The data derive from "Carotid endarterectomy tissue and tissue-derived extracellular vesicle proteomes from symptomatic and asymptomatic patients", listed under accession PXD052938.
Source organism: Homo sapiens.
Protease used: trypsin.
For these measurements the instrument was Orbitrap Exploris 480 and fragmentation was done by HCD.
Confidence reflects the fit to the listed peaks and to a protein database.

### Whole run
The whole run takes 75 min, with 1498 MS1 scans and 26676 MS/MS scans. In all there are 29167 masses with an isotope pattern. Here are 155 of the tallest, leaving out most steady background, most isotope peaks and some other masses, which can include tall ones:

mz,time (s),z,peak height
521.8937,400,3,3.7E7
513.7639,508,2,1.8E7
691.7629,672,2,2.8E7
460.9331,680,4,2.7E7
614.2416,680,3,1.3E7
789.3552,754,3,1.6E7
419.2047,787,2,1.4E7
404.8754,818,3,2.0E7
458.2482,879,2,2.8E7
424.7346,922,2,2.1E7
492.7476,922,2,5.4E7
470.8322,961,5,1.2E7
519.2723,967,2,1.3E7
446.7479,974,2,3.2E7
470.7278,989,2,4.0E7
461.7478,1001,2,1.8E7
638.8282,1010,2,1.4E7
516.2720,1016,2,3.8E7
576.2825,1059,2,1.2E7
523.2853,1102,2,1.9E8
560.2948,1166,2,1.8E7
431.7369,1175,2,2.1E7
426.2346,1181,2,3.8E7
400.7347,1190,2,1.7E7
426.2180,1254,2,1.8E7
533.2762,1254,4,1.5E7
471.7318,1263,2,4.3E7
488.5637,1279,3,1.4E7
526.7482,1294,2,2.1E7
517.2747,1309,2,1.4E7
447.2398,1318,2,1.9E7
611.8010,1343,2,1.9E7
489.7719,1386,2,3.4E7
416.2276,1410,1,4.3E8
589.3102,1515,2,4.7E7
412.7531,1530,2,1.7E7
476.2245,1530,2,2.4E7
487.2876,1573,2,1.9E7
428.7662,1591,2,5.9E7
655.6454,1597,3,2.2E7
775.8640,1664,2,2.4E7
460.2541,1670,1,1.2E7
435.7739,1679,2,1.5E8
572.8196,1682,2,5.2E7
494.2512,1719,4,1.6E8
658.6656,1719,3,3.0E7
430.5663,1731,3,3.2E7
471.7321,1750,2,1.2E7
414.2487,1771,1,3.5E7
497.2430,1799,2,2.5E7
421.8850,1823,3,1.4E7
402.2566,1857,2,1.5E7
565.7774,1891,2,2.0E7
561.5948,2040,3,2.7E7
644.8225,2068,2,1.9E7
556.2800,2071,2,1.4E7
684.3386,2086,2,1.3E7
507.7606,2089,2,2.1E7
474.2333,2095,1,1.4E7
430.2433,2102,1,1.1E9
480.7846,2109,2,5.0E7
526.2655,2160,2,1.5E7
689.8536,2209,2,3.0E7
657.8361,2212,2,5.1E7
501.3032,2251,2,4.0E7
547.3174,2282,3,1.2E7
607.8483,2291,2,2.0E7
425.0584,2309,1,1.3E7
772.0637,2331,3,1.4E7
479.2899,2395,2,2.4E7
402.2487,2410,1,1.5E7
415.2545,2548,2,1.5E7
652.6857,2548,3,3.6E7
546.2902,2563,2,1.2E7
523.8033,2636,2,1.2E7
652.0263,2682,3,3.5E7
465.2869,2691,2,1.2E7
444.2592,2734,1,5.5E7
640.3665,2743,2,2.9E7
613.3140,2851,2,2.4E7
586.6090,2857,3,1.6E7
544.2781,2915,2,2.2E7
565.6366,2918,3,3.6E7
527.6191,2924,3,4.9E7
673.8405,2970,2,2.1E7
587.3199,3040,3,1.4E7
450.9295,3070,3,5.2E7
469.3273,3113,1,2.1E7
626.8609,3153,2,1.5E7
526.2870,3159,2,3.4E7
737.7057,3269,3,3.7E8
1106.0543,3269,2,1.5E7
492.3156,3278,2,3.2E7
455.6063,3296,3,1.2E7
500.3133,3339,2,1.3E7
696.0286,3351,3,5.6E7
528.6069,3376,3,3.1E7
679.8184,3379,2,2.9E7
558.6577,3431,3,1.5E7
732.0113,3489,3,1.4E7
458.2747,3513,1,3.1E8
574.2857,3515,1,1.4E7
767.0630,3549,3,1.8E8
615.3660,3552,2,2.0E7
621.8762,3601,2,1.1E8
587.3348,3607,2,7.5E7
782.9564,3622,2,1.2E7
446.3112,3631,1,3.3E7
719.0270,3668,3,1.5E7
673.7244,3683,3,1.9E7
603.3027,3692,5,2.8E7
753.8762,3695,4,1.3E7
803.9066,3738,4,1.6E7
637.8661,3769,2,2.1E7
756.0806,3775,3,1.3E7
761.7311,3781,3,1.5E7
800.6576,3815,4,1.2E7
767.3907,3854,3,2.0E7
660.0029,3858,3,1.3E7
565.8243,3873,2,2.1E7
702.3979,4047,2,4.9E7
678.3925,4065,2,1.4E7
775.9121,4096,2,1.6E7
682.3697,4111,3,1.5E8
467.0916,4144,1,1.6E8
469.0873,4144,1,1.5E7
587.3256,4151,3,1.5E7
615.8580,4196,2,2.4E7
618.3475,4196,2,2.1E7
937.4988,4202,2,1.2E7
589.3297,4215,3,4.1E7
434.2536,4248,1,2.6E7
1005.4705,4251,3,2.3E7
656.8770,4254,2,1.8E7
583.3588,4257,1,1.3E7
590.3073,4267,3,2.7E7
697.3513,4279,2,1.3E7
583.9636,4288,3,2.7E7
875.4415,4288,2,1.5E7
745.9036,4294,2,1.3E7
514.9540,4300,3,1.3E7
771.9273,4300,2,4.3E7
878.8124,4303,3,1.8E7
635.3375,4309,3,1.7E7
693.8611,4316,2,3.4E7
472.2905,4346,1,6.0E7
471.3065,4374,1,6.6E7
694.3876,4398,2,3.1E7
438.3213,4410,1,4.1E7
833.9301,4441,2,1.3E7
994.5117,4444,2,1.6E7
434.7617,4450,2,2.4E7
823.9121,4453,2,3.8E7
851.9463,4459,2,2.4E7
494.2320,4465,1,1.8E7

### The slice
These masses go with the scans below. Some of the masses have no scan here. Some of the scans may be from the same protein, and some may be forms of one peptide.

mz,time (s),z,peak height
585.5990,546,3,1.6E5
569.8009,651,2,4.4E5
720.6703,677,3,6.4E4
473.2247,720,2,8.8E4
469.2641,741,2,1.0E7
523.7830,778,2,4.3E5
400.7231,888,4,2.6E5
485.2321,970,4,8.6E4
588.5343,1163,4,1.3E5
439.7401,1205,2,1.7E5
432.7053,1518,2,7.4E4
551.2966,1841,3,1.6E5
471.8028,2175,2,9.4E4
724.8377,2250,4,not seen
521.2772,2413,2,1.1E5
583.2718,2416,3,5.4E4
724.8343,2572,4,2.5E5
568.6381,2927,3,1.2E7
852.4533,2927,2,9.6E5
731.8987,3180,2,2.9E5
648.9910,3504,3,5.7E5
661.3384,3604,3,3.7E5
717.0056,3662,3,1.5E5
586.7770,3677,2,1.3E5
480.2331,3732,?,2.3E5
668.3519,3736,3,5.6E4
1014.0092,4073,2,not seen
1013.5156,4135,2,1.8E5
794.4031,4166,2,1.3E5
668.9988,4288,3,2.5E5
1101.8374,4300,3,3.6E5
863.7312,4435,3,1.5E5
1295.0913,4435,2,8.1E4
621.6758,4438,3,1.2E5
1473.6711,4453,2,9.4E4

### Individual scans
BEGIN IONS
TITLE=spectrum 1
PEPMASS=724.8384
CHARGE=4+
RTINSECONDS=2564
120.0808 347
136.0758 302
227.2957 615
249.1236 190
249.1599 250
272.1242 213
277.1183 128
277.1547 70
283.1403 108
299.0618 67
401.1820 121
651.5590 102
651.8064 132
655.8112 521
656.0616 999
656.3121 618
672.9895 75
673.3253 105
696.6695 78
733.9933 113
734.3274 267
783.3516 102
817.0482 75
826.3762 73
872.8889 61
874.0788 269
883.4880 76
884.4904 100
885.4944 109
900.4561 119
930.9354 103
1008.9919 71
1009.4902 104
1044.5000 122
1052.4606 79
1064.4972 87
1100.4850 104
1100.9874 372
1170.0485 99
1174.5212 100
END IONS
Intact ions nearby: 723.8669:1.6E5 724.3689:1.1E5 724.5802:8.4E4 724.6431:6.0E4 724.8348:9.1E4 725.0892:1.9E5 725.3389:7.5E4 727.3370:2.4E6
Peptide: FEPGQSYAGVVQYSHSQM[Oxidation]QEH[Oxidation]VSLR (confidence 0.15) or FEPGQSYAGVVQYSH[Oxidation]SQM[Oxidation]QEHVSLR (confidence 0.15) or FEP[Oxidation]GQSYAGVVQYSHSQM[Oxidation]QEHVSLR (confidence 0.05)
Same sequence; the site is what is uncertain.
Labelled peaks (first sequence): 120.08 [immonium F]; 136.08 [immonium Y]; 249.12 [a2+]; 277.12 [b2+]; 283.14 [int PGQ]; 655.81 [y23++++]; 656.06 [y23++++ isotope]; 656.31 [y23++++ 2nd isotope]; 672.99 [y17+++]; 673.33 [y17+++ isotope]; 696.67 [y18+++]; 872.89 [y14-NH3++]; 874.08 [y23+++]; 930.94 [y15++]; 1044.50 [y18++]

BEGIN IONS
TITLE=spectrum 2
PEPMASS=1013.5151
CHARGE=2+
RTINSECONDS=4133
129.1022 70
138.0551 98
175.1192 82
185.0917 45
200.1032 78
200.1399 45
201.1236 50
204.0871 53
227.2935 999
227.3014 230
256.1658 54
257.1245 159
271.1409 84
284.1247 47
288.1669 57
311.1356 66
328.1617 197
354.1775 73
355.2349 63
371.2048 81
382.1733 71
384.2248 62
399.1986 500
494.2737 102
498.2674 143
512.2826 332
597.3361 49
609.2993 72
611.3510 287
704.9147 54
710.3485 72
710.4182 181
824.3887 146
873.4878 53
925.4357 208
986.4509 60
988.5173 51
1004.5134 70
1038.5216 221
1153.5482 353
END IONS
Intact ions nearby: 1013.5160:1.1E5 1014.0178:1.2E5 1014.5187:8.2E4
Peptide: GAQAAIVVYDITNTDTFAR (confidence 0.99)
Labelled peaks: 175.12 [y1+]; 200.10 [int AQ]; 256.17 [int AAI]; 257.12 [b3+]; 271.14 [int AQA]; 311.14 [b4-NH3+]; 328.16 [b4+]; 355.23 [int AAIV]; 371.20 [a5+]; 382.17 [b5-NH3+]; 384.22 [int QAAI]; 399.20 [b5+]; 494.27 [y4+]; 512.28 [b6+]; 609.30 [y5+]; 611.35 [b7+]; 710.35 [y6+]; 710.42 [b8+]; 824.39 [y7+]; 873.49 [b9+]; 925.44 [y8+]; 988.52 [b10+]; 1004.51 [prec-H2O++]; 1038.52 [y9+]; 1153.55 [y10+]

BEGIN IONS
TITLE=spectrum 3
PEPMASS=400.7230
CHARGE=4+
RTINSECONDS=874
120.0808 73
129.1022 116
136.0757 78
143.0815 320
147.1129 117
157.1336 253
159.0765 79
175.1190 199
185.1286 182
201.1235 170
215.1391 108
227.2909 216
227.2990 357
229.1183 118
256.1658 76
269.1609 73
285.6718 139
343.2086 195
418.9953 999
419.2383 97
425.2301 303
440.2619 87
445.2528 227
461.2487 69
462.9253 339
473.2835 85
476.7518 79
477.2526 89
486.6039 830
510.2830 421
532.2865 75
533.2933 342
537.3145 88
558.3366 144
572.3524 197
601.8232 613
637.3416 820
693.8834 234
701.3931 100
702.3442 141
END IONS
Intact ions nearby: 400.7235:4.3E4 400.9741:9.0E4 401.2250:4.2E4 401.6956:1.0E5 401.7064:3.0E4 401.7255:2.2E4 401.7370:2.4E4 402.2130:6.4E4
Peptide: AAALAHLDRGSPPPAR (confidence 0.99)
Labelled peaks: 143.08 [b2+]; 157.13 [int AL-CO]; 175.12 [y1+]; 185.13 [int AL]; 201.12 [int LD-CO]; 229.12 [int LD]; 256.17 [int AAL]; 269.16 [y5++]; 343.21 [y3+]; 419.24 [y8++]; 425.23 [y12+++]; 440.26 [y4+]; 462.93 [y13+++]; 476.75 [y9++]; 477.25 [y9++ isotope]; 486.60 [y14+++]; 510.28 [y15+++]; 532.29 [b11++]; 533.29 [y10++]; 537.31 [y5+]; 601.82 [y11++]; 637.34 [y12++]; 693.88 [y13++]

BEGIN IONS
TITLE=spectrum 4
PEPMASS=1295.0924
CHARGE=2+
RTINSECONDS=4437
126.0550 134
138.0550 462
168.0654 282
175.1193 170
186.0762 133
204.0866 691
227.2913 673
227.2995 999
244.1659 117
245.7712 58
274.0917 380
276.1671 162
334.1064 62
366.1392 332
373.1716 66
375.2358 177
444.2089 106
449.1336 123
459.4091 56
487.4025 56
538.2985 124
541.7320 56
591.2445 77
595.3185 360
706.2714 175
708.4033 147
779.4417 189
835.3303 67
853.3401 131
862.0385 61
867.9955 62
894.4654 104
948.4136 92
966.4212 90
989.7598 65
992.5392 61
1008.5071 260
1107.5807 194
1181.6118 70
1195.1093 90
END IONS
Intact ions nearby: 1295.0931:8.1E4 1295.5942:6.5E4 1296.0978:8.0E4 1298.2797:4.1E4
Peptide: SAVDAM[Oxidation]DFINDATDVNDALGYVTR (confidence 0.99)
Labelled peaks: 175.12 [y1+]; 276.17 [y2+]; 334.11 [int DAM[Oxidation]]; 373.17 [b4+]; 375.24 [y3+]; 444.21 [b5+]; 449.13 [int DAM[Oxidation]D]; 538.30 [y4+]; 591.24 [b6+]; 595.32 [y5+]; 706.27 [b7+]; 708.40 [y6+]; 779.44 [y7+]; 835.33 [b8-H2O+]; 853.34 [b8+]; 894.47 [y8+]; 948.41 [b9-H2O+]; 966.42 [b9+]; 1008.51 [y9+]; 1107.58 [y10+]

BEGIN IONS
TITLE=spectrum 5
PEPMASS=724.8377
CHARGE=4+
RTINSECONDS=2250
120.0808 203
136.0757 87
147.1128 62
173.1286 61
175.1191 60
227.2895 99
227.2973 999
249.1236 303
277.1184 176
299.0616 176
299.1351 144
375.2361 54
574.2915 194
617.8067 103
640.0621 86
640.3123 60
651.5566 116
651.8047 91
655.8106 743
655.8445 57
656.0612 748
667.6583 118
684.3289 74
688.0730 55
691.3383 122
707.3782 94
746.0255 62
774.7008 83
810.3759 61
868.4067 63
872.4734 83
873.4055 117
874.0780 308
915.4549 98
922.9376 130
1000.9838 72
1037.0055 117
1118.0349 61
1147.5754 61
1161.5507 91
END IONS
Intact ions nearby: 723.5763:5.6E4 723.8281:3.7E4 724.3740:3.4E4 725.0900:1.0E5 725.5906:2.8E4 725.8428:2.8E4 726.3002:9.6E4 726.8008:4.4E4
Peptide: FEP[Oxidation]GQSYAGVVQYSHSQM[Oxidation]QEHVSLR (confidence 0.35)
Labelled peaks: 120.08 [immonium F]; 136.08 [immonium Y]; 175.12 [y1+]; 249.12 [a2+]; 277.12 [b2+]; 299.14 [int P[Oxidation]GQ]; 375.24 [y3+]; 655.81 [y23++++]; 656.06 [y23++++ isotope]; 667.66 [y17+++]; 684.33 [y11++]; 688.07 [y24++++]; 691.34 [y18+++]; 774.70 [y20+++]; 873.41 [y14++]; 874.08 [y23+++]; 922.94 [y15++]; 1000.98 [y17++]; 1118.03 [y19++]; 1161.55 [y20++]

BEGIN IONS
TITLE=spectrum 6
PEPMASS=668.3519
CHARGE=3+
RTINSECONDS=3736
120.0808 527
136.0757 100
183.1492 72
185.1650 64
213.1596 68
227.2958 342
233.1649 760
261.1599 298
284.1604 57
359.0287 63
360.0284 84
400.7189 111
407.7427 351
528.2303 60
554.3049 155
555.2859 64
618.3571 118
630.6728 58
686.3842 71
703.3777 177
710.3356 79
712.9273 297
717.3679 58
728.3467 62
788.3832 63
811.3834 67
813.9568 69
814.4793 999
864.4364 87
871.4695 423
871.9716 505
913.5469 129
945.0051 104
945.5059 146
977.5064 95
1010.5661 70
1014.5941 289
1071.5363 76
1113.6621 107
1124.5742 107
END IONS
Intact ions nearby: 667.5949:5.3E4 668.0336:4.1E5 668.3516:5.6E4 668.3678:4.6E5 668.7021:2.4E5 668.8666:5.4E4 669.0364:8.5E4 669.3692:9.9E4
Peptide: SPVPPGPAPPLQ[Deamidated]FYPQGPR (confidence 0.85)
Labelled peaks: 120.08 [immonium F]; 136.08 [immonium Y]; 284.16 [b3+]; 554.30 [y5+]; 703.38 [b8+]; 717.37 [y6+]; 864.44 [y7+]; 1010.57 [b11+]

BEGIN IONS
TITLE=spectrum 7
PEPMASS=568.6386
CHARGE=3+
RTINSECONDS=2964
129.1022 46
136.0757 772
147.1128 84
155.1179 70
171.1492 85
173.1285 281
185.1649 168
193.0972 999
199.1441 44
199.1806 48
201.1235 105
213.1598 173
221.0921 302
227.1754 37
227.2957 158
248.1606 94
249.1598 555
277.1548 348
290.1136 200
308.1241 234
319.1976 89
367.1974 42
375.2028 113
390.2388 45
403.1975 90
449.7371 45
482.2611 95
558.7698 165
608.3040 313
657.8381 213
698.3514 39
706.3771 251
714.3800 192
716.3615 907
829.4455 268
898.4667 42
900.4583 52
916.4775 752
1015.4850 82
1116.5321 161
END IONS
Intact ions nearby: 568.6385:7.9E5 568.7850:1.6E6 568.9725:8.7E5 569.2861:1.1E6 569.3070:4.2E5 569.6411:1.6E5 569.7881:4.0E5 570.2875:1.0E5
Peptide: YLIVVTDGHPLEGYK (confidence 0.99)
Labelled peaks: 129.10 [y1-H2O+]; 136.08 [immonium Y]; 147.11 [y1+]; 249.16 [a2+]; 277.15 [b2+]; 367.20 [y3+]; 390.24 [b3+]; 558.77 [y10++]; 608.30 [y11++]; 657.84 [y12++]; 706.38 [y6+]; 714.38 [y13++]; 900.46 [y8+]; 1015.49 [y9+]; 1116.53 [y10+]
Probable second peptide in the scan: GYSIFSYATK [z=2] - 221.09 [b2+]; 248.16 [y2+]; 308.12 [b3+]; 319.20 [y3+]; 482.26 [y4+]; 716.36 [y6+]; 829.45 [y7+]; 916.48 [y8+]

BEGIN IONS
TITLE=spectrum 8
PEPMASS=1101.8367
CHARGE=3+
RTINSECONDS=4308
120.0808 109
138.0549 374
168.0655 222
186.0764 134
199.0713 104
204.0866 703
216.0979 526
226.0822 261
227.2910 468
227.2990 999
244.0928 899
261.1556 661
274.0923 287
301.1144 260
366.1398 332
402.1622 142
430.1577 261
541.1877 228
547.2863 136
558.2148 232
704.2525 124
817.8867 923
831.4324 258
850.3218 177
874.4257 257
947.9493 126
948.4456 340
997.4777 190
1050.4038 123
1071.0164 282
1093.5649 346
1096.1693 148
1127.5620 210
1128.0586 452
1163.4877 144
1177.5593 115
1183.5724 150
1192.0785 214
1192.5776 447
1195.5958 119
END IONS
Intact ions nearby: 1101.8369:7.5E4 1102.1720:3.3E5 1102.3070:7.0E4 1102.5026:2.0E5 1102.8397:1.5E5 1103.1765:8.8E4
Peptide: NEGEGAYEAELFVM[Oxidation]IPEEADYVGIERN[Deamidated]NK (confidence 0.90) or NEGEGAYEAELFVM[Oxidation]IPEEADYVGIERNN[Deamidated]K (confidence 0.05)
Same sequence; the site is what is uncertain.
Labelled peaks (first sequence): 120.08 [immonium F]; 216.10 [a2+]; 226.08 [b2-H2O+]; 244.09 [b2+]; 261.16 [y2+]; 301.11 [b3+]; 402.16 [a4+]; 430.16 [b4+]; 541.19 [b6-NH3+]; 547.29 [y9++]; 558.21 [b6+]; 704.25 [b7-NH3+]; 817.89 [y14++]; 831.43 [y7+]; 850.32 [b8+]; 874.43 [y15++]; 947.95 [y16++]; 997.48 [y17++]; 1050.40 [b10+]; 1071.02 [y18++]; 1093.56 [y9+]; 1096.17 [prec-NH3+++]; 1127.56 [y19++]; 1128.06 [y19++ isotope]; 1163.49 [b11+]; 1183.57 [y20-NH3++]; 1192.08 [y20++]; 1192.58 [y20++ isotope]

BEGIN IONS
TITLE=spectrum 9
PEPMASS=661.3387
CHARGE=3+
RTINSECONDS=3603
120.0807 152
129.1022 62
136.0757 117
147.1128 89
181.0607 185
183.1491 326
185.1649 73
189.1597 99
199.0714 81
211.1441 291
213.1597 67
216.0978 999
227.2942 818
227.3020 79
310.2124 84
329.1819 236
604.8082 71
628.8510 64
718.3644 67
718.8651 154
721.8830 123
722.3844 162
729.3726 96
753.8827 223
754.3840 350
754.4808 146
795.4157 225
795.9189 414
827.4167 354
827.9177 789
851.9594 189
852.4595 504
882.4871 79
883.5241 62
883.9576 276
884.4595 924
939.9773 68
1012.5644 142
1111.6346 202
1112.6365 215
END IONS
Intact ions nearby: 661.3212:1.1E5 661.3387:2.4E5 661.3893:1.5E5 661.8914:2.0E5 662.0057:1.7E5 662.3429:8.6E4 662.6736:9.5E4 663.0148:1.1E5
Peptide: SQLFADLSREELTAVM[Oxidation]R (confidence 0.90)
Labelled peaks: 120.08 [immonium F]; 199.07 [b2-NH3+]; 216.10 [b2+]; 329.18 [b3+]; 718.36 [y12++]; 721.88 [y13-CH4SO++]; 722.38 [y13-CH4SO++ isotope]; 753.88 [y13++]; 754.38 [y13++ isotope]; 795.42 [y14-CH4SO++]; 795.92 [y14-CH4SO++ isotope]; 827.42 [y14++]; 851.96 [y15-CH4SO++]; 883.96 [y15++]

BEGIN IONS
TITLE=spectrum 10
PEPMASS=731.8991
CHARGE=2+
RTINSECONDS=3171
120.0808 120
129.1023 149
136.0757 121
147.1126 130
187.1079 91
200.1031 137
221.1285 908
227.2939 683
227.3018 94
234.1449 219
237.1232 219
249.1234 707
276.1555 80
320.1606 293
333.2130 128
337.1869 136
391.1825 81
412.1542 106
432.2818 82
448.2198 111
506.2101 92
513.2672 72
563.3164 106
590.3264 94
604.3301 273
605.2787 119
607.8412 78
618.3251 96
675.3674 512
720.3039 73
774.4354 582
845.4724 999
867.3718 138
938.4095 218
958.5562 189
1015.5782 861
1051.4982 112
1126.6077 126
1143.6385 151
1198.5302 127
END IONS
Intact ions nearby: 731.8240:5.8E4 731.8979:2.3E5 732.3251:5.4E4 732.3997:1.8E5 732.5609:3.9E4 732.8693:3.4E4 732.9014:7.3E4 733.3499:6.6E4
Peptide: TFAQGLAVAGDVVSK (confidence 0.99)
Labelled peaks: 120.08 [immonium F]; 129.10 [y1-H2O+]; 147.11 [y1+]; 187.11 [int VS]; 200.10 [int AQ]; 221.13 [a2+]; 234.14 [y2+]; 249.12 [b2+]; 320.16 [b3+]; 333.21 [y3+]; 432.28 [y4+]; 448.22 [b4+]; 563.32 [y12-H2O++]; 590.33 [a6+]; 604.33 [y6+]; 607.84 [y13++]; 618.33 [b6+]; 675.37 [y7+]; 774.44 [y8+]; 845.47 [y9+]; 958.56 [y10+]; 1015.58 [y11+]; 1126.61 [y12-NH3+]; 1143.64 [y12+]

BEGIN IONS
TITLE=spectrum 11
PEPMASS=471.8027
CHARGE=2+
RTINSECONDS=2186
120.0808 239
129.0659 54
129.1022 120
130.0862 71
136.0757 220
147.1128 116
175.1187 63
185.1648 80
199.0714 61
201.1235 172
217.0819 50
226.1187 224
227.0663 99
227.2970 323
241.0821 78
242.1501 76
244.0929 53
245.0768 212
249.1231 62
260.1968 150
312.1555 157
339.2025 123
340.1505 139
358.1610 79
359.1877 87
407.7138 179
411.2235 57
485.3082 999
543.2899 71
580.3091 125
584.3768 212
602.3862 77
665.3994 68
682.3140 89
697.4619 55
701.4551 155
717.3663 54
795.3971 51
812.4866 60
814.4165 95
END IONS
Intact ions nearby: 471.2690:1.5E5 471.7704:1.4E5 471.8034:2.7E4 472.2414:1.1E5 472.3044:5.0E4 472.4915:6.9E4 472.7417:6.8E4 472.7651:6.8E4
Peptide: IQVVSVGIK (confidence 0.65) or IQLEAKIK (confidence 0.35)
Different peptides fit this precursor.
Labelled peaks (first sequence): 129.10 [y1-H2O+]; 130.09 [y1-NH3+]; 147.11 [y1+]; 242.15 [b2+]; 260.20 [y2+]; 485.31 [y5-H2O+]; 584.38 [y6-H2O+]; 602.39 [y6+]; 665.40 [b7-H2O+]; 701.46 [y7+]; 812.49 [y8-NH3+]

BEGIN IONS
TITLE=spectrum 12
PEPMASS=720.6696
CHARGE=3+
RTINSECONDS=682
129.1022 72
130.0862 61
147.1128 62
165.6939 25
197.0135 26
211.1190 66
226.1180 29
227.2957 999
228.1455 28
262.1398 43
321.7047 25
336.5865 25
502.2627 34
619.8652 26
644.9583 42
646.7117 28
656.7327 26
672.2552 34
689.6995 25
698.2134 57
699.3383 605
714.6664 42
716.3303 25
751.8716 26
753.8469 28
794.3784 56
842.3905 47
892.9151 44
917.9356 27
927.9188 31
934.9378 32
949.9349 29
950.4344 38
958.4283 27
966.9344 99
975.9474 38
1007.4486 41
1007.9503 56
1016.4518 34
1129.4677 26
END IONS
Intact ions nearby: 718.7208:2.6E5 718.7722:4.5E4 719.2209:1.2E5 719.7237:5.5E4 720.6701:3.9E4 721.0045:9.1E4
Peptide: ARPPQEDM[Oxidation]TDREQLTNDK (confidence 0.90)
Labelled peaks: 129.10 [y1-H2O+]; 130.09 [y1-NH3+]; 147.11 [y1+]; 211.12 [b2-NH3+]; 228.15 [b2+]; 262.14 [y2+]; 502.26 [y8++]; 644.96 [y16+++]; 699.34 [prec-CH4SO+++]; 714.67 [prec-H2O+++]; 794.38 [b7+]; 842.39 [b14++]; 892.92 [b15++]; 934.94 [y16-CH4SO++]; 949.93 [b16++]; 950.43 [b16++ isotope]; 958.43 [y16-NH3++]; 966.93 [y16++]; 1007.45 [b17++]; 1007.95 [b17++ isotope]

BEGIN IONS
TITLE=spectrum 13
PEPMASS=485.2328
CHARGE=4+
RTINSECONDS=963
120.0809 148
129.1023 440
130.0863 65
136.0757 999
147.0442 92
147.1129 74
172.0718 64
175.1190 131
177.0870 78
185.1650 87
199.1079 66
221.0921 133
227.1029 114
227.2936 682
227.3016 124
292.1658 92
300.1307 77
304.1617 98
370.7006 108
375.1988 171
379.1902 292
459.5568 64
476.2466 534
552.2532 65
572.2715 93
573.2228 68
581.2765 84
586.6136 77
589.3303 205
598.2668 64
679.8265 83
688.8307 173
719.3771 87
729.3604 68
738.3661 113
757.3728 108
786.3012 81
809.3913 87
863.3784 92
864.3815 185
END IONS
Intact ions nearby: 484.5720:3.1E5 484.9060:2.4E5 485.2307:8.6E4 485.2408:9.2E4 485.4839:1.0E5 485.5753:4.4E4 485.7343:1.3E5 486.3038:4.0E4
Peptide: YGNQVSEHTLGTVHTHSA (confidence 0.90)
Labelled peaks: 136.08 [immonium Y]; 177.09 [y2+]; 221.09 [b2+]; 300.13 [int GNQ]; 459.56 [y13+++]; 552.25 [y5+]; 679.83 [y13-H2O++]; 688.83 [y13++]; 729.36 [y14-H2O++]; 738.37 [y14++]; 809.39 [y8+]

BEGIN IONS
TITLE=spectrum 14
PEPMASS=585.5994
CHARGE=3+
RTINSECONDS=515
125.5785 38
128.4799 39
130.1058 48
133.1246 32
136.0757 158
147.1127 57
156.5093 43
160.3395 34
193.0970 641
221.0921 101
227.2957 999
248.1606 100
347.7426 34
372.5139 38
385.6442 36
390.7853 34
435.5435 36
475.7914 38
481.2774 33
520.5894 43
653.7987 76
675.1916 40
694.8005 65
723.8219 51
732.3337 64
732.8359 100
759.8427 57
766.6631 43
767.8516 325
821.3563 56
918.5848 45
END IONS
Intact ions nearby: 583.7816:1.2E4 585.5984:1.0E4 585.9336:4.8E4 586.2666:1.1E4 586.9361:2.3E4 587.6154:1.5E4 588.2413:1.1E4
Peptide: unknown

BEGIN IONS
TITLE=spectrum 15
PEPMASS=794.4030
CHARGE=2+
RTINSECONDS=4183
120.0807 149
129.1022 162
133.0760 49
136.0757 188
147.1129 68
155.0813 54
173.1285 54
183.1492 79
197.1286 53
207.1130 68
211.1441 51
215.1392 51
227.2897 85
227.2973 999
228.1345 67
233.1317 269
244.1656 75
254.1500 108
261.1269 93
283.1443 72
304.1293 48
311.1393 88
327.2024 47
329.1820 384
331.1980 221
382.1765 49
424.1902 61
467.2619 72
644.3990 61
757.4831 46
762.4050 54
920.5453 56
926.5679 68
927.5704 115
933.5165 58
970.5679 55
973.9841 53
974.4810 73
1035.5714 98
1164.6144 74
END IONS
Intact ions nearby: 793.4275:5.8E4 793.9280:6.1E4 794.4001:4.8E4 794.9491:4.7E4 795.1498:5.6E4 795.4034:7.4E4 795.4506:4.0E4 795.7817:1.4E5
Peptide: M[Oxidation]IYEDYISILSPK (confidence 0.99)
Labelled peaks: 129.10 [y1-H2O+]; 136.08 [immonium Y]; 147.11 [y1+]; 197.13 [b2-CH4SO+]; 233.13 [a2+]; 244.17 [y2+]; 261.13 [b2+]; 331.20 [y3+]; 424.19 [b3+]; 644.40 [y6+]; 757.48 [y7+]; 762.41 [prec-CH4SO++]; 920.55 [y8+]; 1035.57 [y9+]; 1164.61 [y10+]

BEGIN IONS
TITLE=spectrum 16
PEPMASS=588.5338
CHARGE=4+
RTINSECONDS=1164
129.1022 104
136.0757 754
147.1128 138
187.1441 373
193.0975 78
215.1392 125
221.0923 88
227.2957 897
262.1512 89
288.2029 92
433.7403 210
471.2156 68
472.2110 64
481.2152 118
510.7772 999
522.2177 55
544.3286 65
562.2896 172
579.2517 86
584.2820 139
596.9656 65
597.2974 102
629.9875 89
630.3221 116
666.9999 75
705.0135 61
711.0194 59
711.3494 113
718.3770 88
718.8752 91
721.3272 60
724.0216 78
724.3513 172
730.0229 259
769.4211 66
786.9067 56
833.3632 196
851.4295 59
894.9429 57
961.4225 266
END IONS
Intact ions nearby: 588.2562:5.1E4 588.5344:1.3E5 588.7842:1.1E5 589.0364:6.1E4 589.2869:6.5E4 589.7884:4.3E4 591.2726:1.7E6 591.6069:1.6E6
Peptide: YGN[Deamidated]QVSEHTLGTVHTHSAHFK (confidence 0.65) or YGNQ[Deamidated]VSEHTLGTVHTHSAHFK (confidence 0.25)
Same sequence; the site is what is uncertain.
Labelled peaks (first sequence): 129.10 [y1-H2O+]; 136.08 [immonium Y]; 147.11 [y1+]; 193.10 [a2+]; 221.09 [b2+]; 584.28 [prec-NH3++++]; 596.97 [y16+++]; 597.30 [y16+++ isotope]; 629.99 [y17+++]; 630.32 [y17+++ isotope]; 711.02 [y19+++]; 711.35 [y19+++ isotope]; 718.38 [y13++]; 718.88 [y13++ isotope]; 730.02 [y20+++]; 786.91 [y14++]; 851.43 [y15++]; 894.94 [y16++]

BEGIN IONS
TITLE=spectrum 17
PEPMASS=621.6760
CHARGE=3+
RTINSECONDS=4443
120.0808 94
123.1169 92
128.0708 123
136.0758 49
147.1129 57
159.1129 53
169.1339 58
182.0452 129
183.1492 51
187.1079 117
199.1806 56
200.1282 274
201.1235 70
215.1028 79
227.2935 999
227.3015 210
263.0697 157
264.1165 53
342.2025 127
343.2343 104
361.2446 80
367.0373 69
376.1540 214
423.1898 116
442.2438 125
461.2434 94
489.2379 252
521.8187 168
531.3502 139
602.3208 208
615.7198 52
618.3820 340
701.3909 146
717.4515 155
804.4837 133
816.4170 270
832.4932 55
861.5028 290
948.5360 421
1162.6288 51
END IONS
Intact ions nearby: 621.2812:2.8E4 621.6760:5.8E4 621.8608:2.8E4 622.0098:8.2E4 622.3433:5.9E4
Peptide: DM[Oxidation]LILVDVSGSVSGLTLK (confidence 0.99)
Labelled peaks: 147.11 [y1+]; 159.11 [int VS-CO]; 187.11 [int VS]; 215.10 [int VD]; 263.07 [b2+]; 343.23 [y3-H2O+]; 361.24 [y3+]; 376.15 [b3+]; 461.24 [a4+]; 489.24 [b4+]; 531.35 [y5+]; 602.32 [b5+]; 618.38 [y6+]; 701.39 [b6+]; 717.45 [y7+]; 804.48 [y8+]; 816.42 [b7+]; 861.50 [y9+]; 948.54 [y10+]; 1162.63 [y12+]

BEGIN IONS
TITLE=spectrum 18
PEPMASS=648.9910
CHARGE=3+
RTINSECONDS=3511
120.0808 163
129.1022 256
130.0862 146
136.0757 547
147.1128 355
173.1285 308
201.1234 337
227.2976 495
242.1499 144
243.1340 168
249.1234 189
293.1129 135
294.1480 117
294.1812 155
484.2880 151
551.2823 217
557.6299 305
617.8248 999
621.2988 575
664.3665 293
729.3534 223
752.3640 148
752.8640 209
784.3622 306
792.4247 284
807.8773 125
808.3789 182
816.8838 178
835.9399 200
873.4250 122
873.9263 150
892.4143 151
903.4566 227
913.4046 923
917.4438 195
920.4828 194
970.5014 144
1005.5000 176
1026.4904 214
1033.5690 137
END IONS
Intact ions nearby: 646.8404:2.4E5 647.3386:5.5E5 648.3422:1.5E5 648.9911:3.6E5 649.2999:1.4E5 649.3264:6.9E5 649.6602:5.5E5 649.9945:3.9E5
Peptide: ISIEM[Oxidation]N[Deamidated]GTLEDQLSHLK (confidence 0.50)
Labelled peaks: 129.10 [y1-H2O+]; 130.09 [y1-NH3+]; 147.11 [y1+]; 173.13 [a2+]; 201.12 [b2+]; 484.29 [y4+]; 807.88 [y14-NH3++]; 808.38 [y14-NH3++ isotope]

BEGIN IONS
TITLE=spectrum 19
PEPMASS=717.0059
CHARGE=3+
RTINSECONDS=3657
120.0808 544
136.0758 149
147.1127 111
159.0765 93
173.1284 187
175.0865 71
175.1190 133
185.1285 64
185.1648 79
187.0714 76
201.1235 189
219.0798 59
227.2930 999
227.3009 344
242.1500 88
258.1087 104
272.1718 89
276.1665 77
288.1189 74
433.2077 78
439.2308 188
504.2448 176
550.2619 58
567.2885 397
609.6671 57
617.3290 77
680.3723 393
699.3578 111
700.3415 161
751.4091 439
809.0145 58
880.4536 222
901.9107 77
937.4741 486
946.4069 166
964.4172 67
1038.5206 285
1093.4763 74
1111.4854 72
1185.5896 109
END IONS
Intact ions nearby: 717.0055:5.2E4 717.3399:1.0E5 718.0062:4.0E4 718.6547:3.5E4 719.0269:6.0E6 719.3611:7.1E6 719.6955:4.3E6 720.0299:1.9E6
Peptide: SLQWM[Dioxidation]AGGTFTGEALQYTR (confidence 0.50) or SLQW[Dioxidation]MAGGTFTGEALQYTR (confidence 0.35)
Same sequence; the site is what is uncertain.
Labelled peaks (first sequence): 120.08 [immonium F]; 136.08 [immonium Y]; 159.08 [int GT]; 173.13 [a2+]; 175.12 [y1+]; 185.13 [int AL]; 187.07 [int GE]; 201.12 [b2+]; 242.15 [int LQ]; 258.11 [int GEA]; 276.17 [y2+]; 288.12 [int TGE]; 439.23 [y3+]; 550.26 [y4-NH3+]; 567.29 [y4+]; 680.37 [y5+]; 751.41 [y6+]; 880.45 [y7+]; 901.91 [y16-H2O++]; 937.47 [y8+]; 946.41 [b9-H2O+]; 964.42 [b9+]; 1038.52 [y9+]; 1093.48 [b10-H2O+]; 1111.49 [b10+]; 1185.59 [y10+]

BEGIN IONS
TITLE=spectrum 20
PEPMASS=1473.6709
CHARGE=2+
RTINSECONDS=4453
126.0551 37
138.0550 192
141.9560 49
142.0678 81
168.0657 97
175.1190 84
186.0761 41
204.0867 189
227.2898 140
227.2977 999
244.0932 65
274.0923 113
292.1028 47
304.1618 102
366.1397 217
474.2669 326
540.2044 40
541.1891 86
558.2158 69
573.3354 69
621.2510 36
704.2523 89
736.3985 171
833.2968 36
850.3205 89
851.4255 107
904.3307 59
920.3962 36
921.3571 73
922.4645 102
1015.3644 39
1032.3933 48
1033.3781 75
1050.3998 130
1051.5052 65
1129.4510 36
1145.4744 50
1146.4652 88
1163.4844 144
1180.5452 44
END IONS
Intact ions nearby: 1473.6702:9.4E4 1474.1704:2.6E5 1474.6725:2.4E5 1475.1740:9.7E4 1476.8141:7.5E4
Compared with scan 8, this peptide measures about 357.16 Da lighter. Shared peaks include scan 8's b2+, b6+, b8+, b10+ and b11+. Shifted by that mass: that scan's y7+ to 474.27 (y4+ here), y9+ to 736.40 (y6+ here).
Peptide: NEGEGAYEAELFVM[Oxidation]IPEEADYVGIER (confidence 0.99)
Labelled peaks: 175.12 [y1+]; 244.09 [b2+]; 304.16 [y2+]; 474.27 [y4+]; 540.20 [b6-H2O+]; 541.19 [b6-NH3+]; 558.22 [b6+]; 573.34 [y5+]; 704.25 [b7-NH3+]; 736.40 [y6+]; 833.30 [b8-NH3+]; 850.32 [b8+]; 851.43 [y7+]; 904.33 [b9-NH3+]; 921.36 [b9+]; 922.46 [y8+]; 1032.39 [b10-H2O+]; 1033.38 [b10-NH3+]; 1050.40 [b10+]; 1051.51 [y9+]; 1145.47 [b11-H2O+]; 1146.47 [b11-NH3+]; 1163.48 [b11+]; 1180.55 [y10+]

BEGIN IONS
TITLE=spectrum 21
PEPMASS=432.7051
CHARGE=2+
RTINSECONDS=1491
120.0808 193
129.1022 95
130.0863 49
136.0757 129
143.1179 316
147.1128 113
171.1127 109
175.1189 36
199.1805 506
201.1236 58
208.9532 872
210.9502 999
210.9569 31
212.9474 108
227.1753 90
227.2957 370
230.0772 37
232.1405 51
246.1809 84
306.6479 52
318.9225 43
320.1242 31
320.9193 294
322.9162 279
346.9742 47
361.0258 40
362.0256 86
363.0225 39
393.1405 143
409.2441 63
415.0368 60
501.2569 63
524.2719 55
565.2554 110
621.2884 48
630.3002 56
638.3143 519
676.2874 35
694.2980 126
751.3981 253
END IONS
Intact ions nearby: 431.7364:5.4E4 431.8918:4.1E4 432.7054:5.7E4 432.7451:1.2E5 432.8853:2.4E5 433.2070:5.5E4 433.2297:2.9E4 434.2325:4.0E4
Peptide: GLEWM[Oxidation]GR (confidence 0.90)
Labelled peaks: 143.12 [a2+]; 171.11 [b2+]; 175.12 [y1+]; 232.14 [y2+]; 501.26 [y4-CH4SO+]; 565.26 [y4+]; 630.30 [y5-CH4SO+]; 676.29 [y5-H2O+]; 694.30 [y5+]

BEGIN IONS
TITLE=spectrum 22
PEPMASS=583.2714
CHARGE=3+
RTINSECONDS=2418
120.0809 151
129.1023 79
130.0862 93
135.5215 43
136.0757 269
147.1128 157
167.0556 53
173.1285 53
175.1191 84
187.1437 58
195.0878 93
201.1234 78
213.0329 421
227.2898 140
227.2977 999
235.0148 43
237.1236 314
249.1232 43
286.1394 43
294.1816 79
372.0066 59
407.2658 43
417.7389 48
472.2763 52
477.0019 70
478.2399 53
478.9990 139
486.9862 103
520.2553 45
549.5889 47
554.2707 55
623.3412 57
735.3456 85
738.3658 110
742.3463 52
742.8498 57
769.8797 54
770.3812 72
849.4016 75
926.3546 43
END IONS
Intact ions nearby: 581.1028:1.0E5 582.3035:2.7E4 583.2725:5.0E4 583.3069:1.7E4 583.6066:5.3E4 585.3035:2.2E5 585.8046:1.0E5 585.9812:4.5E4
Peptide: TYGHLYM[Oxidation]QN[Deamidated]SELFK (confidence 0.98)
Labelled peaks: 120.08 [immonium F]; 129.10 [y1-H2O+]; 130.09 [y1-NH3+]; 136.08 [immonium Y]; 147.11 [y1+]; 237.12 [a2+]; 294.18 [y2+]; 407.27 [y3+]; 549.59 [y13+++]; 554.27 [b5-H2O+]; 623.34 [y5+]; 735.35 [b6+]; 738.37 [y6+]; 742.35 [y12++]; 742.85 [y12++ isotope]; 849.40 [y7-NH3+]

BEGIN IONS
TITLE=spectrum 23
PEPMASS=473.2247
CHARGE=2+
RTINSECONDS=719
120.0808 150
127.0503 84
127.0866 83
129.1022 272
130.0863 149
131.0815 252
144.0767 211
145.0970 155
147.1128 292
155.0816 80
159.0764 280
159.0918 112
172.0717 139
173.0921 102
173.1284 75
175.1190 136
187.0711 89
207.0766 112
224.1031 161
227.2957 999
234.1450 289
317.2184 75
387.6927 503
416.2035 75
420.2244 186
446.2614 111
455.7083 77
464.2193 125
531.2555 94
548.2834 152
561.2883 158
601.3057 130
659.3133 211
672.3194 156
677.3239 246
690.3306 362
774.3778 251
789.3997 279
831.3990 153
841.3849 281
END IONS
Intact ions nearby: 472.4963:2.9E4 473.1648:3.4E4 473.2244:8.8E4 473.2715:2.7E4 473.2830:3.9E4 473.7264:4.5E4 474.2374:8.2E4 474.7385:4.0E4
Peptide: NGPEQWSK (confidence 0.99)
Labelled peaks: 127.09 [int GP-CO]; 129.10 [y1-H2O+]; 130.09 [y1-NH3+]; 144.08 [a2+]; 147.11 [y1+]; 155.08 [int GP]; 159.09 [immonium W]; 172.07 [b2+]; 234.15 [y2+]; 387.69 [y6++]; 416.20 [y7++]; 420.22 [y3+]; 464.22 [prec-H2O++]; 531.26 [y4-NH3+]; 548.28 [y4+]; 659.31 [y5-H2O+]; 677.32 [y5+]; 774.38 [y6+]; 831.40 [y7+]

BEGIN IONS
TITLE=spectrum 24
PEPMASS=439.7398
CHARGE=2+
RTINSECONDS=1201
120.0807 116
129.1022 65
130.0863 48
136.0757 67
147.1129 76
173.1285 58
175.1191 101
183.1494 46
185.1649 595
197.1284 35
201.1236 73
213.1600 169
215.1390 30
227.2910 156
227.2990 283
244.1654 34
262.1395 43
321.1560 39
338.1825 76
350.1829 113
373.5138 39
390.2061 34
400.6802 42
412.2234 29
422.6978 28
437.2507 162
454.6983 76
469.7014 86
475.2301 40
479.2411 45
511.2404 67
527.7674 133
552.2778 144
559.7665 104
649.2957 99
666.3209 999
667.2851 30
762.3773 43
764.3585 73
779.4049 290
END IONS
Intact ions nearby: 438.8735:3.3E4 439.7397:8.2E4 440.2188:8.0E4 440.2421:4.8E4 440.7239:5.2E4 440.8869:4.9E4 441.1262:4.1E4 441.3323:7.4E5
Peptide: VLNDVYR (confidence 0.99)
Labelled peaks: 136.08 [immonium Y]; 175.12 [y1+]; 185.16 [a2+]; 213.16 [b2+]; 321.16 [y2-NH3+]; 338.18 [y2+]; 390.21 [y6++]; 437.25 [y3+]; 552.28 [y4+]; 649.30 [y5-NH3+]; 666.32 [y5+]; 762.38 [y6-NH3+]; 779.40 [y6+]

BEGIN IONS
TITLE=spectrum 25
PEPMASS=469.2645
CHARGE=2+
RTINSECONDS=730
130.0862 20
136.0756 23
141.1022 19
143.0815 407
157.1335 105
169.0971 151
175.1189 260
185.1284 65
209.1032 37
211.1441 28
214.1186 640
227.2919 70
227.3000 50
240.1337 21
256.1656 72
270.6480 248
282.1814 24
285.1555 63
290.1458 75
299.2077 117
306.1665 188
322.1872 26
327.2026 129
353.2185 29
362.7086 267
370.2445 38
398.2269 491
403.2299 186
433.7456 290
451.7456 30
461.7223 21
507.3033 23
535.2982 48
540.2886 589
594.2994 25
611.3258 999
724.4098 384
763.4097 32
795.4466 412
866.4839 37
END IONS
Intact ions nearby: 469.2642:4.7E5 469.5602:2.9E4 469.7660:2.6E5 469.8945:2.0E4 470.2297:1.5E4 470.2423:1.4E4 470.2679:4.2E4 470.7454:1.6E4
Relative to scan 3, the neutral mass is about 662.35 Da lighter. Recurring here: scan 3's b2+ and y1+. Moved by the same mass, divided by the ion's charge: that scan's y11++ to 270.65 (y4++ here), y12++ to 306.17 (y5++ here), y13++ to 362.71 (y6++ here).
Peptide: AAALAHLDR (confidence 0.99)
Labelled peaks: 143.08 [b2+]; 157.13 [int AL-CO]; 175.12 [y1+]; 185.13 [int AL]; 209.10 [int AH]; 214.12 [b3+]; 256.17 [int AAL]; 270.65 [y4++]; 290.15 [y2+]; 299.21 [a4+]; 306.17 [y5++]; 322.19 [int LAH]; 327.20 [b4+]; 362.71 [y6++]; 398.23 [y7++]; 403.23 [y3+]; 433.75 [y8++]; 507.30 [a6+]; 535.30 [b6+]; 540.29 [y4+]; 594.30 [y5-NH3+]; 611.33 [y5+]; 724.41 [y6+]; 763.41 [b8+]; 795.45 [y7+]; 866.48 [y8+]

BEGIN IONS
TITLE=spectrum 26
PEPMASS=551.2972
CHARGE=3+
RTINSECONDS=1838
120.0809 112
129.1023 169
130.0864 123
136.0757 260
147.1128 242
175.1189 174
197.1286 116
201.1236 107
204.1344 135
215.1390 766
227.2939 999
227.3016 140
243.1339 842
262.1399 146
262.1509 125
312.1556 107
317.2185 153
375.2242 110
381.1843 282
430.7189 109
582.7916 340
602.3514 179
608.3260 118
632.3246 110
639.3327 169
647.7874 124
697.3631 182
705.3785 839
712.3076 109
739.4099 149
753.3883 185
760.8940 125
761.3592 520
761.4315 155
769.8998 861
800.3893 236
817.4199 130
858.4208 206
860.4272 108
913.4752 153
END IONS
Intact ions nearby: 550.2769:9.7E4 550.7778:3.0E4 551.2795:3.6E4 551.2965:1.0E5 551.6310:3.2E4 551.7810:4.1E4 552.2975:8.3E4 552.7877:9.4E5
Peptide: IEASRNELHNLLDK (confidence 0.99)
Labelled peaks: 129.10 [y1-H2O+]; 130.09 [y1-NH3+]; 147.11 [y1+]; 215.14 [a2+]; 243.13 [b2+]; 262.14 [y2+]; 375.22 [y3+]; 582.79 [b10++]; 602.35 [y5+]; 639.33 [b11++]; 705.38 [y12++]; 739.41 [y6+]; 753.39 [b13++]; 760.89 [y13-H2O++]; 769.90 [y13++]; 800.39 [b7+]; 913.48 [b8+]

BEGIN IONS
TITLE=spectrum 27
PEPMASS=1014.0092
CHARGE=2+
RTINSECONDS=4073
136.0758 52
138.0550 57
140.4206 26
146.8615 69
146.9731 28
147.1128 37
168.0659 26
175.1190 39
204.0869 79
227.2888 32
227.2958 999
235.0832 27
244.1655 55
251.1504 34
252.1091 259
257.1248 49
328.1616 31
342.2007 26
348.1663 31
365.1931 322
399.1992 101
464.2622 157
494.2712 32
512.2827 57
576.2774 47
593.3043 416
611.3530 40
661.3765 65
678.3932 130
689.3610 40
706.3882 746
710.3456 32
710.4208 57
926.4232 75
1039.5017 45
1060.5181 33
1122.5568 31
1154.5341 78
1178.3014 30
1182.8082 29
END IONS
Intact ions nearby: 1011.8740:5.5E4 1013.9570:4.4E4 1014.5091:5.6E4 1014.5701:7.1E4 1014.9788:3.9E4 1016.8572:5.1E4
Against scan 2, this peptide measures about 0.99 Da heavier. Recurring here: that scan's b4+, b5+, b6+, b7+, b8+, y1+, y4+ and y6+. Shifted by that mass: scan 2's y8+ to 926.42, y9+ to 1039.50, y10+ to 1154.53.
Peptide: GAQAAIVVYDITN[Deamidated]TDTFAR (confidence 0.95)
Labelled peaks: 136.08 [immonium Y]; 175.12 [y1+]; 257.12 [b3+]; 328.16 [b4+]; 399.20 [b5+]; 494.27 [y4+]; 512.28 [b6+]; 611.35 [b7+]; 710.35 [y6+]; 710.42 [b8+]; 926.42 [y8+]; 1039.50 [y9+]; 1154.53 [y10+]

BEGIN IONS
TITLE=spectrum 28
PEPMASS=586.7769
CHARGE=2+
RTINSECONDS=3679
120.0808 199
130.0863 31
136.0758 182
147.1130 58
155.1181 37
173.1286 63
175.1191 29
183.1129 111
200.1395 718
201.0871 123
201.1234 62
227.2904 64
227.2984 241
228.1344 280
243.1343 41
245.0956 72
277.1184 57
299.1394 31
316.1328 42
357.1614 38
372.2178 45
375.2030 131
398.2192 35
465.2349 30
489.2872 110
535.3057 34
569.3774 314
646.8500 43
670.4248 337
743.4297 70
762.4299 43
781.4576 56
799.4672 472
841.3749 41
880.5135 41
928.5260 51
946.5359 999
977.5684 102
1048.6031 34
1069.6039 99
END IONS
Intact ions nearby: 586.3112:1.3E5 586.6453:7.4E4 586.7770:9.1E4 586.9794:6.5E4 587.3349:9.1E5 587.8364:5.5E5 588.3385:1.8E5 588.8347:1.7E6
Peptide: YYDSLAQLEA (confidence 0.60)
Labelled peaks: 136.08 [immonium Y]; 201.09 [y2-H2O+]; 299.14 [a2+]; 841.37 [b7+]

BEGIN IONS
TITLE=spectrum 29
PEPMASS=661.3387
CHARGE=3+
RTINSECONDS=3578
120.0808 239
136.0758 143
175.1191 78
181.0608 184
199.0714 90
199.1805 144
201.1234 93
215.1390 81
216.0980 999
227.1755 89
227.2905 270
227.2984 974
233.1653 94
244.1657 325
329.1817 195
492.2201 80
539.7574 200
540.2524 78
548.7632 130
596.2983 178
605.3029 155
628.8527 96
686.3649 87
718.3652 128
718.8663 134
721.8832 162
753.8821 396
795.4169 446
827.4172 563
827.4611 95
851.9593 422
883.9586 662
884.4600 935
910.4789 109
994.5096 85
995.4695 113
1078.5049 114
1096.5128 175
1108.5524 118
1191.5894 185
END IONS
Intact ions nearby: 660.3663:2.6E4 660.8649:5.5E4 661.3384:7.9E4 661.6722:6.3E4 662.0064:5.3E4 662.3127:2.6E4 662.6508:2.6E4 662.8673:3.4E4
Same precursor as scan 9 and at about the same time. Shared peaks include scan 9's b2+, b3+, y12++, y13++, y14++ and y15++.
Peptide: SQLFADLSREELTAVM[Oxidation]R (confidence 0.90)
Labelled peaks: 120.08 [immonium F]; 175.12 [y1+]; 199.07 [b2-NH3+]; 216.10 [b2+]; 329.18 [b3+]; 686.36 [y12-CH4SO++]; 718.37 [y12++]; 718.87 [y12++ isotope]; 721.88 [y13-CH4SO++]; 753.88 [y13++]; 795.42 [y14-CH4SO++]; 827.42 [y14++]; 851.96 [y15-CH4SO++]; 883.96 [y15++]; 884.46 [y15++ isotope]

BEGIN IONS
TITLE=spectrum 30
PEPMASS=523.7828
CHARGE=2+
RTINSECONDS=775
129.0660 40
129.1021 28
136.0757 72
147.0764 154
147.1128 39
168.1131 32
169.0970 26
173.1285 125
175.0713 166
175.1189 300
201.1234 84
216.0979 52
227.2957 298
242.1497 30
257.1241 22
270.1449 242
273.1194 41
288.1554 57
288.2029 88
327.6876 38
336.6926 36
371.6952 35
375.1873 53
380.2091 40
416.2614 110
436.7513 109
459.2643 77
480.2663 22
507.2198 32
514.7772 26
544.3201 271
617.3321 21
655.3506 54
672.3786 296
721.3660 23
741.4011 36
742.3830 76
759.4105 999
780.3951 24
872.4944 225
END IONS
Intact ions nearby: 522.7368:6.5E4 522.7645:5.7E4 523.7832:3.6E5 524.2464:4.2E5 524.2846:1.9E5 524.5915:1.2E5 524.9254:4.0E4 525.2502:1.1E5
Peptide: SSLSQQQLR (confidence 0.99)
Labelled peaks: 147.08 [a2+]; 173.13 [int SL-CO]; 175.07 [b2+]; 175.12 [y1+]; 201.12 [int SL]; 216.10 [int SQ]; 242.15 [int QL]; 257.12 [int QQ]; 270.14 [b3-H2O+]; 288.16 [b3+]; 288.20 [y2+]; 336.69 [y5++]; 371.70 [y6-NH3++]; 375.19 [b4+]; 380.21 [y6++]; 416.26 [y3+]; 436.75 [y7++]; 480.27 [y8++]; 514.78 [prec-H2O++]; 544.32 [y4+]; 655.35 [y5-NH3+]; 672.38 [y5+]; 741.40 [y6-H2O+]; 742.38 [y6-NH3+]; 759.41 [y6+]; 872.49 [y7+]

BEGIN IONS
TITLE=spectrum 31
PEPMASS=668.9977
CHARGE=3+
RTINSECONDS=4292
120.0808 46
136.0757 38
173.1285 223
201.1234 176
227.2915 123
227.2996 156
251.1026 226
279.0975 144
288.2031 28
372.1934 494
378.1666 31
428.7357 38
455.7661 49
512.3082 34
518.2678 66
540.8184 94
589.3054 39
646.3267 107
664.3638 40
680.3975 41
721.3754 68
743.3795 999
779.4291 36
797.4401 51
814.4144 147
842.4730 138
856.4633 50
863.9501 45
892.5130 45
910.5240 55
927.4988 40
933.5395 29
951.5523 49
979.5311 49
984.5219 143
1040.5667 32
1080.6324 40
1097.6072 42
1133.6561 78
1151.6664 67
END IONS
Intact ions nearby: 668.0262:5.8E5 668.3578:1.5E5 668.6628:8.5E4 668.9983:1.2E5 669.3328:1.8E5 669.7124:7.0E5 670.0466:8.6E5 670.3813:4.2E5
Peptide: DYVWDTVFHPSGAIEIR (confidence 0.90)
Labelled peaks: 120.08 [immonium F]; 136.08 [immonium Y]; 251.10 [a2+]; 279.10 [b2+]; 288.20 [y2+]; 378.17 [b3+]; 721.38 [y13++]; 814.41 [y14++]; 842.47 [y8+]; 863.95 [y15++]; 979.53 [y9+]

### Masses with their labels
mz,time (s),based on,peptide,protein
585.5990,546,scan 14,unknown,-
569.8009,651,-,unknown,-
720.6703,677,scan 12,ARPPQEDM[Oxidation]TDREQLTNDK,ITGA8
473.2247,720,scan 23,NGPEQWSK,CA1
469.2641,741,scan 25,AAALAHLDR,AOC3 (or a close relative)
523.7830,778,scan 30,SSLSQQQLR,CSPG4
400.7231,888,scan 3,AAALAHLDRGSPPPAR,AOC3 (or a close relative)
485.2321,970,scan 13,YGNQVSEHTLGTVHTHSA,AOC3
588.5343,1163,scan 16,YGN[Deamidated]QVSEHTLGTVHTHSAHFK (site uncertain),AOC3
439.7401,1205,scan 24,VLNDVYR,ANPEP
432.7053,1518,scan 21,GLEWM[Oxidation]GR,IGHV5-10-1
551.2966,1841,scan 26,IEASRNELHNLLDK,ARL8B
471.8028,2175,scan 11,IQVVSVGIK (uncertain),"COL6A1, if the peptide is right"
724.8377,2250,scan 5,FEP[Oxidation]GQSYAGVVQYSHSQM[Oxidation]QEHVSLR (only a guess),"COL6A1, if the peptide is right"
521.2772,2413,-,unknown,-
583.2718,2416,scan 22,TYGHLYM[Oxidation]QN[Deamidated]SELFK,GPC4
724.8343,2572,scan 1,FEPGQSYAGVVQYSHSQM[Oxidation]QEH[Oxidation]VSLR (only a guess),"COL6A1, if the peptide is right"
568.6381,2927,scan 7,YLIVVTDGHPLEGYK,COL6A1
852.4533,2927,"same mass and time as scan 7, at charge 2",YLIVVTDGHPLEGYK,COL6A1
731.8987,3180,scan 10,TFAQGLAVAGDVVSK,GPC4
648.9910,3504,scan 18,ISIEM[Oxidation]N[Deamidated]GTLEDQLSHLK (only a guess),"ACTN4, if the peptide is right"
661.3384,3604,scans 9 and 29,SQLFADLSREELTAVM[Oxidation]R,AOC3 (or a close relative)
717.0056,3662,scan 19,SLQWM[Dioxidation]AGGTFTGEALQYTR (site uncertain),COL6A1
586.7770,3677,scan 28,YYDSLAQLEA (uncertain),"AOC3, if the peptide is right"
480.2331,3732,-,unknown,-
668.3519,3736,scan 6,SPVPPGPAPPLQ[Deamidated]FYPQGPR,AOC3
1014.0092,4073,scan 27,GAQAAIVVYDITN[Deamidated]TDTFAR,RAB5C
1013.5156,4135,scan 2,GAQAAIVVYDITNTDTFAR,RAB5C
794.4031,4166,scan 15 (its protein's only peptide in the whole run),M[Oxidation]IYEDYISILSPK,RGS17 (rests on one peptide)
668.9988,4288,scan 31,DYVWDTVFHPSGAIEIR,AOC3
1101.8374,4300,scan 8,NEGEGAYEAELFVM[Oxidation]IPEEADYVGIERN[Deamidated]NK (site uncertain),ITGA8
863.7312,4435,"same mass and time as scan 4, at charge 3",SAVDAM[Oxidation]DFINDATDVNDALGYVTR,COL6A1
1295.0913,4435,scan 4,SAVDAM[Oxidation]DFINDATDVNDALGYVTR,COL6A1
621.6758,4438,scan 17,DM[Oxidation]LILVDVSGSVSGLTLK,CACNA2D1
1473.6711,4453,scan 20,NEGEGAYEAELFVM[Oxidation]IPEEADYVGIER,ITGA8

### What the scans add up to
- Scans 3, 6, 9, 13, 16, 25, 29 and 31: 7 peptides of Amine oxidase [copper-containing] 3 (AOC3, Q16853). These scans cover residues 57-73, 107-122, 304-322, 472-488 and 507-527 of its 763 residues. 3 of the peptides could also come from a close relative. Scan 28 may belong here too.
- Scans 4, 7 and 19: 3 peptides of Collagen alpha-1(VI) chain (COL6A1, P12109). These scans cover residues 152-166, 693-711 and 902-925 of its 1028 residues. Scans 1, 5 and 11 may belong here too.
- Scans 8, 12 and 20: 3 peptides of Integrin alpha-8 (ITGA8, P53708). These scans cover residues 678-706 and 1042-1059 of its 1063 residues.
- Scans 10 and 22: 2 peptides of Glypican-4 (GPC4, O75487). These scans cover residues 127-140 and 220-234 of its 556 residues.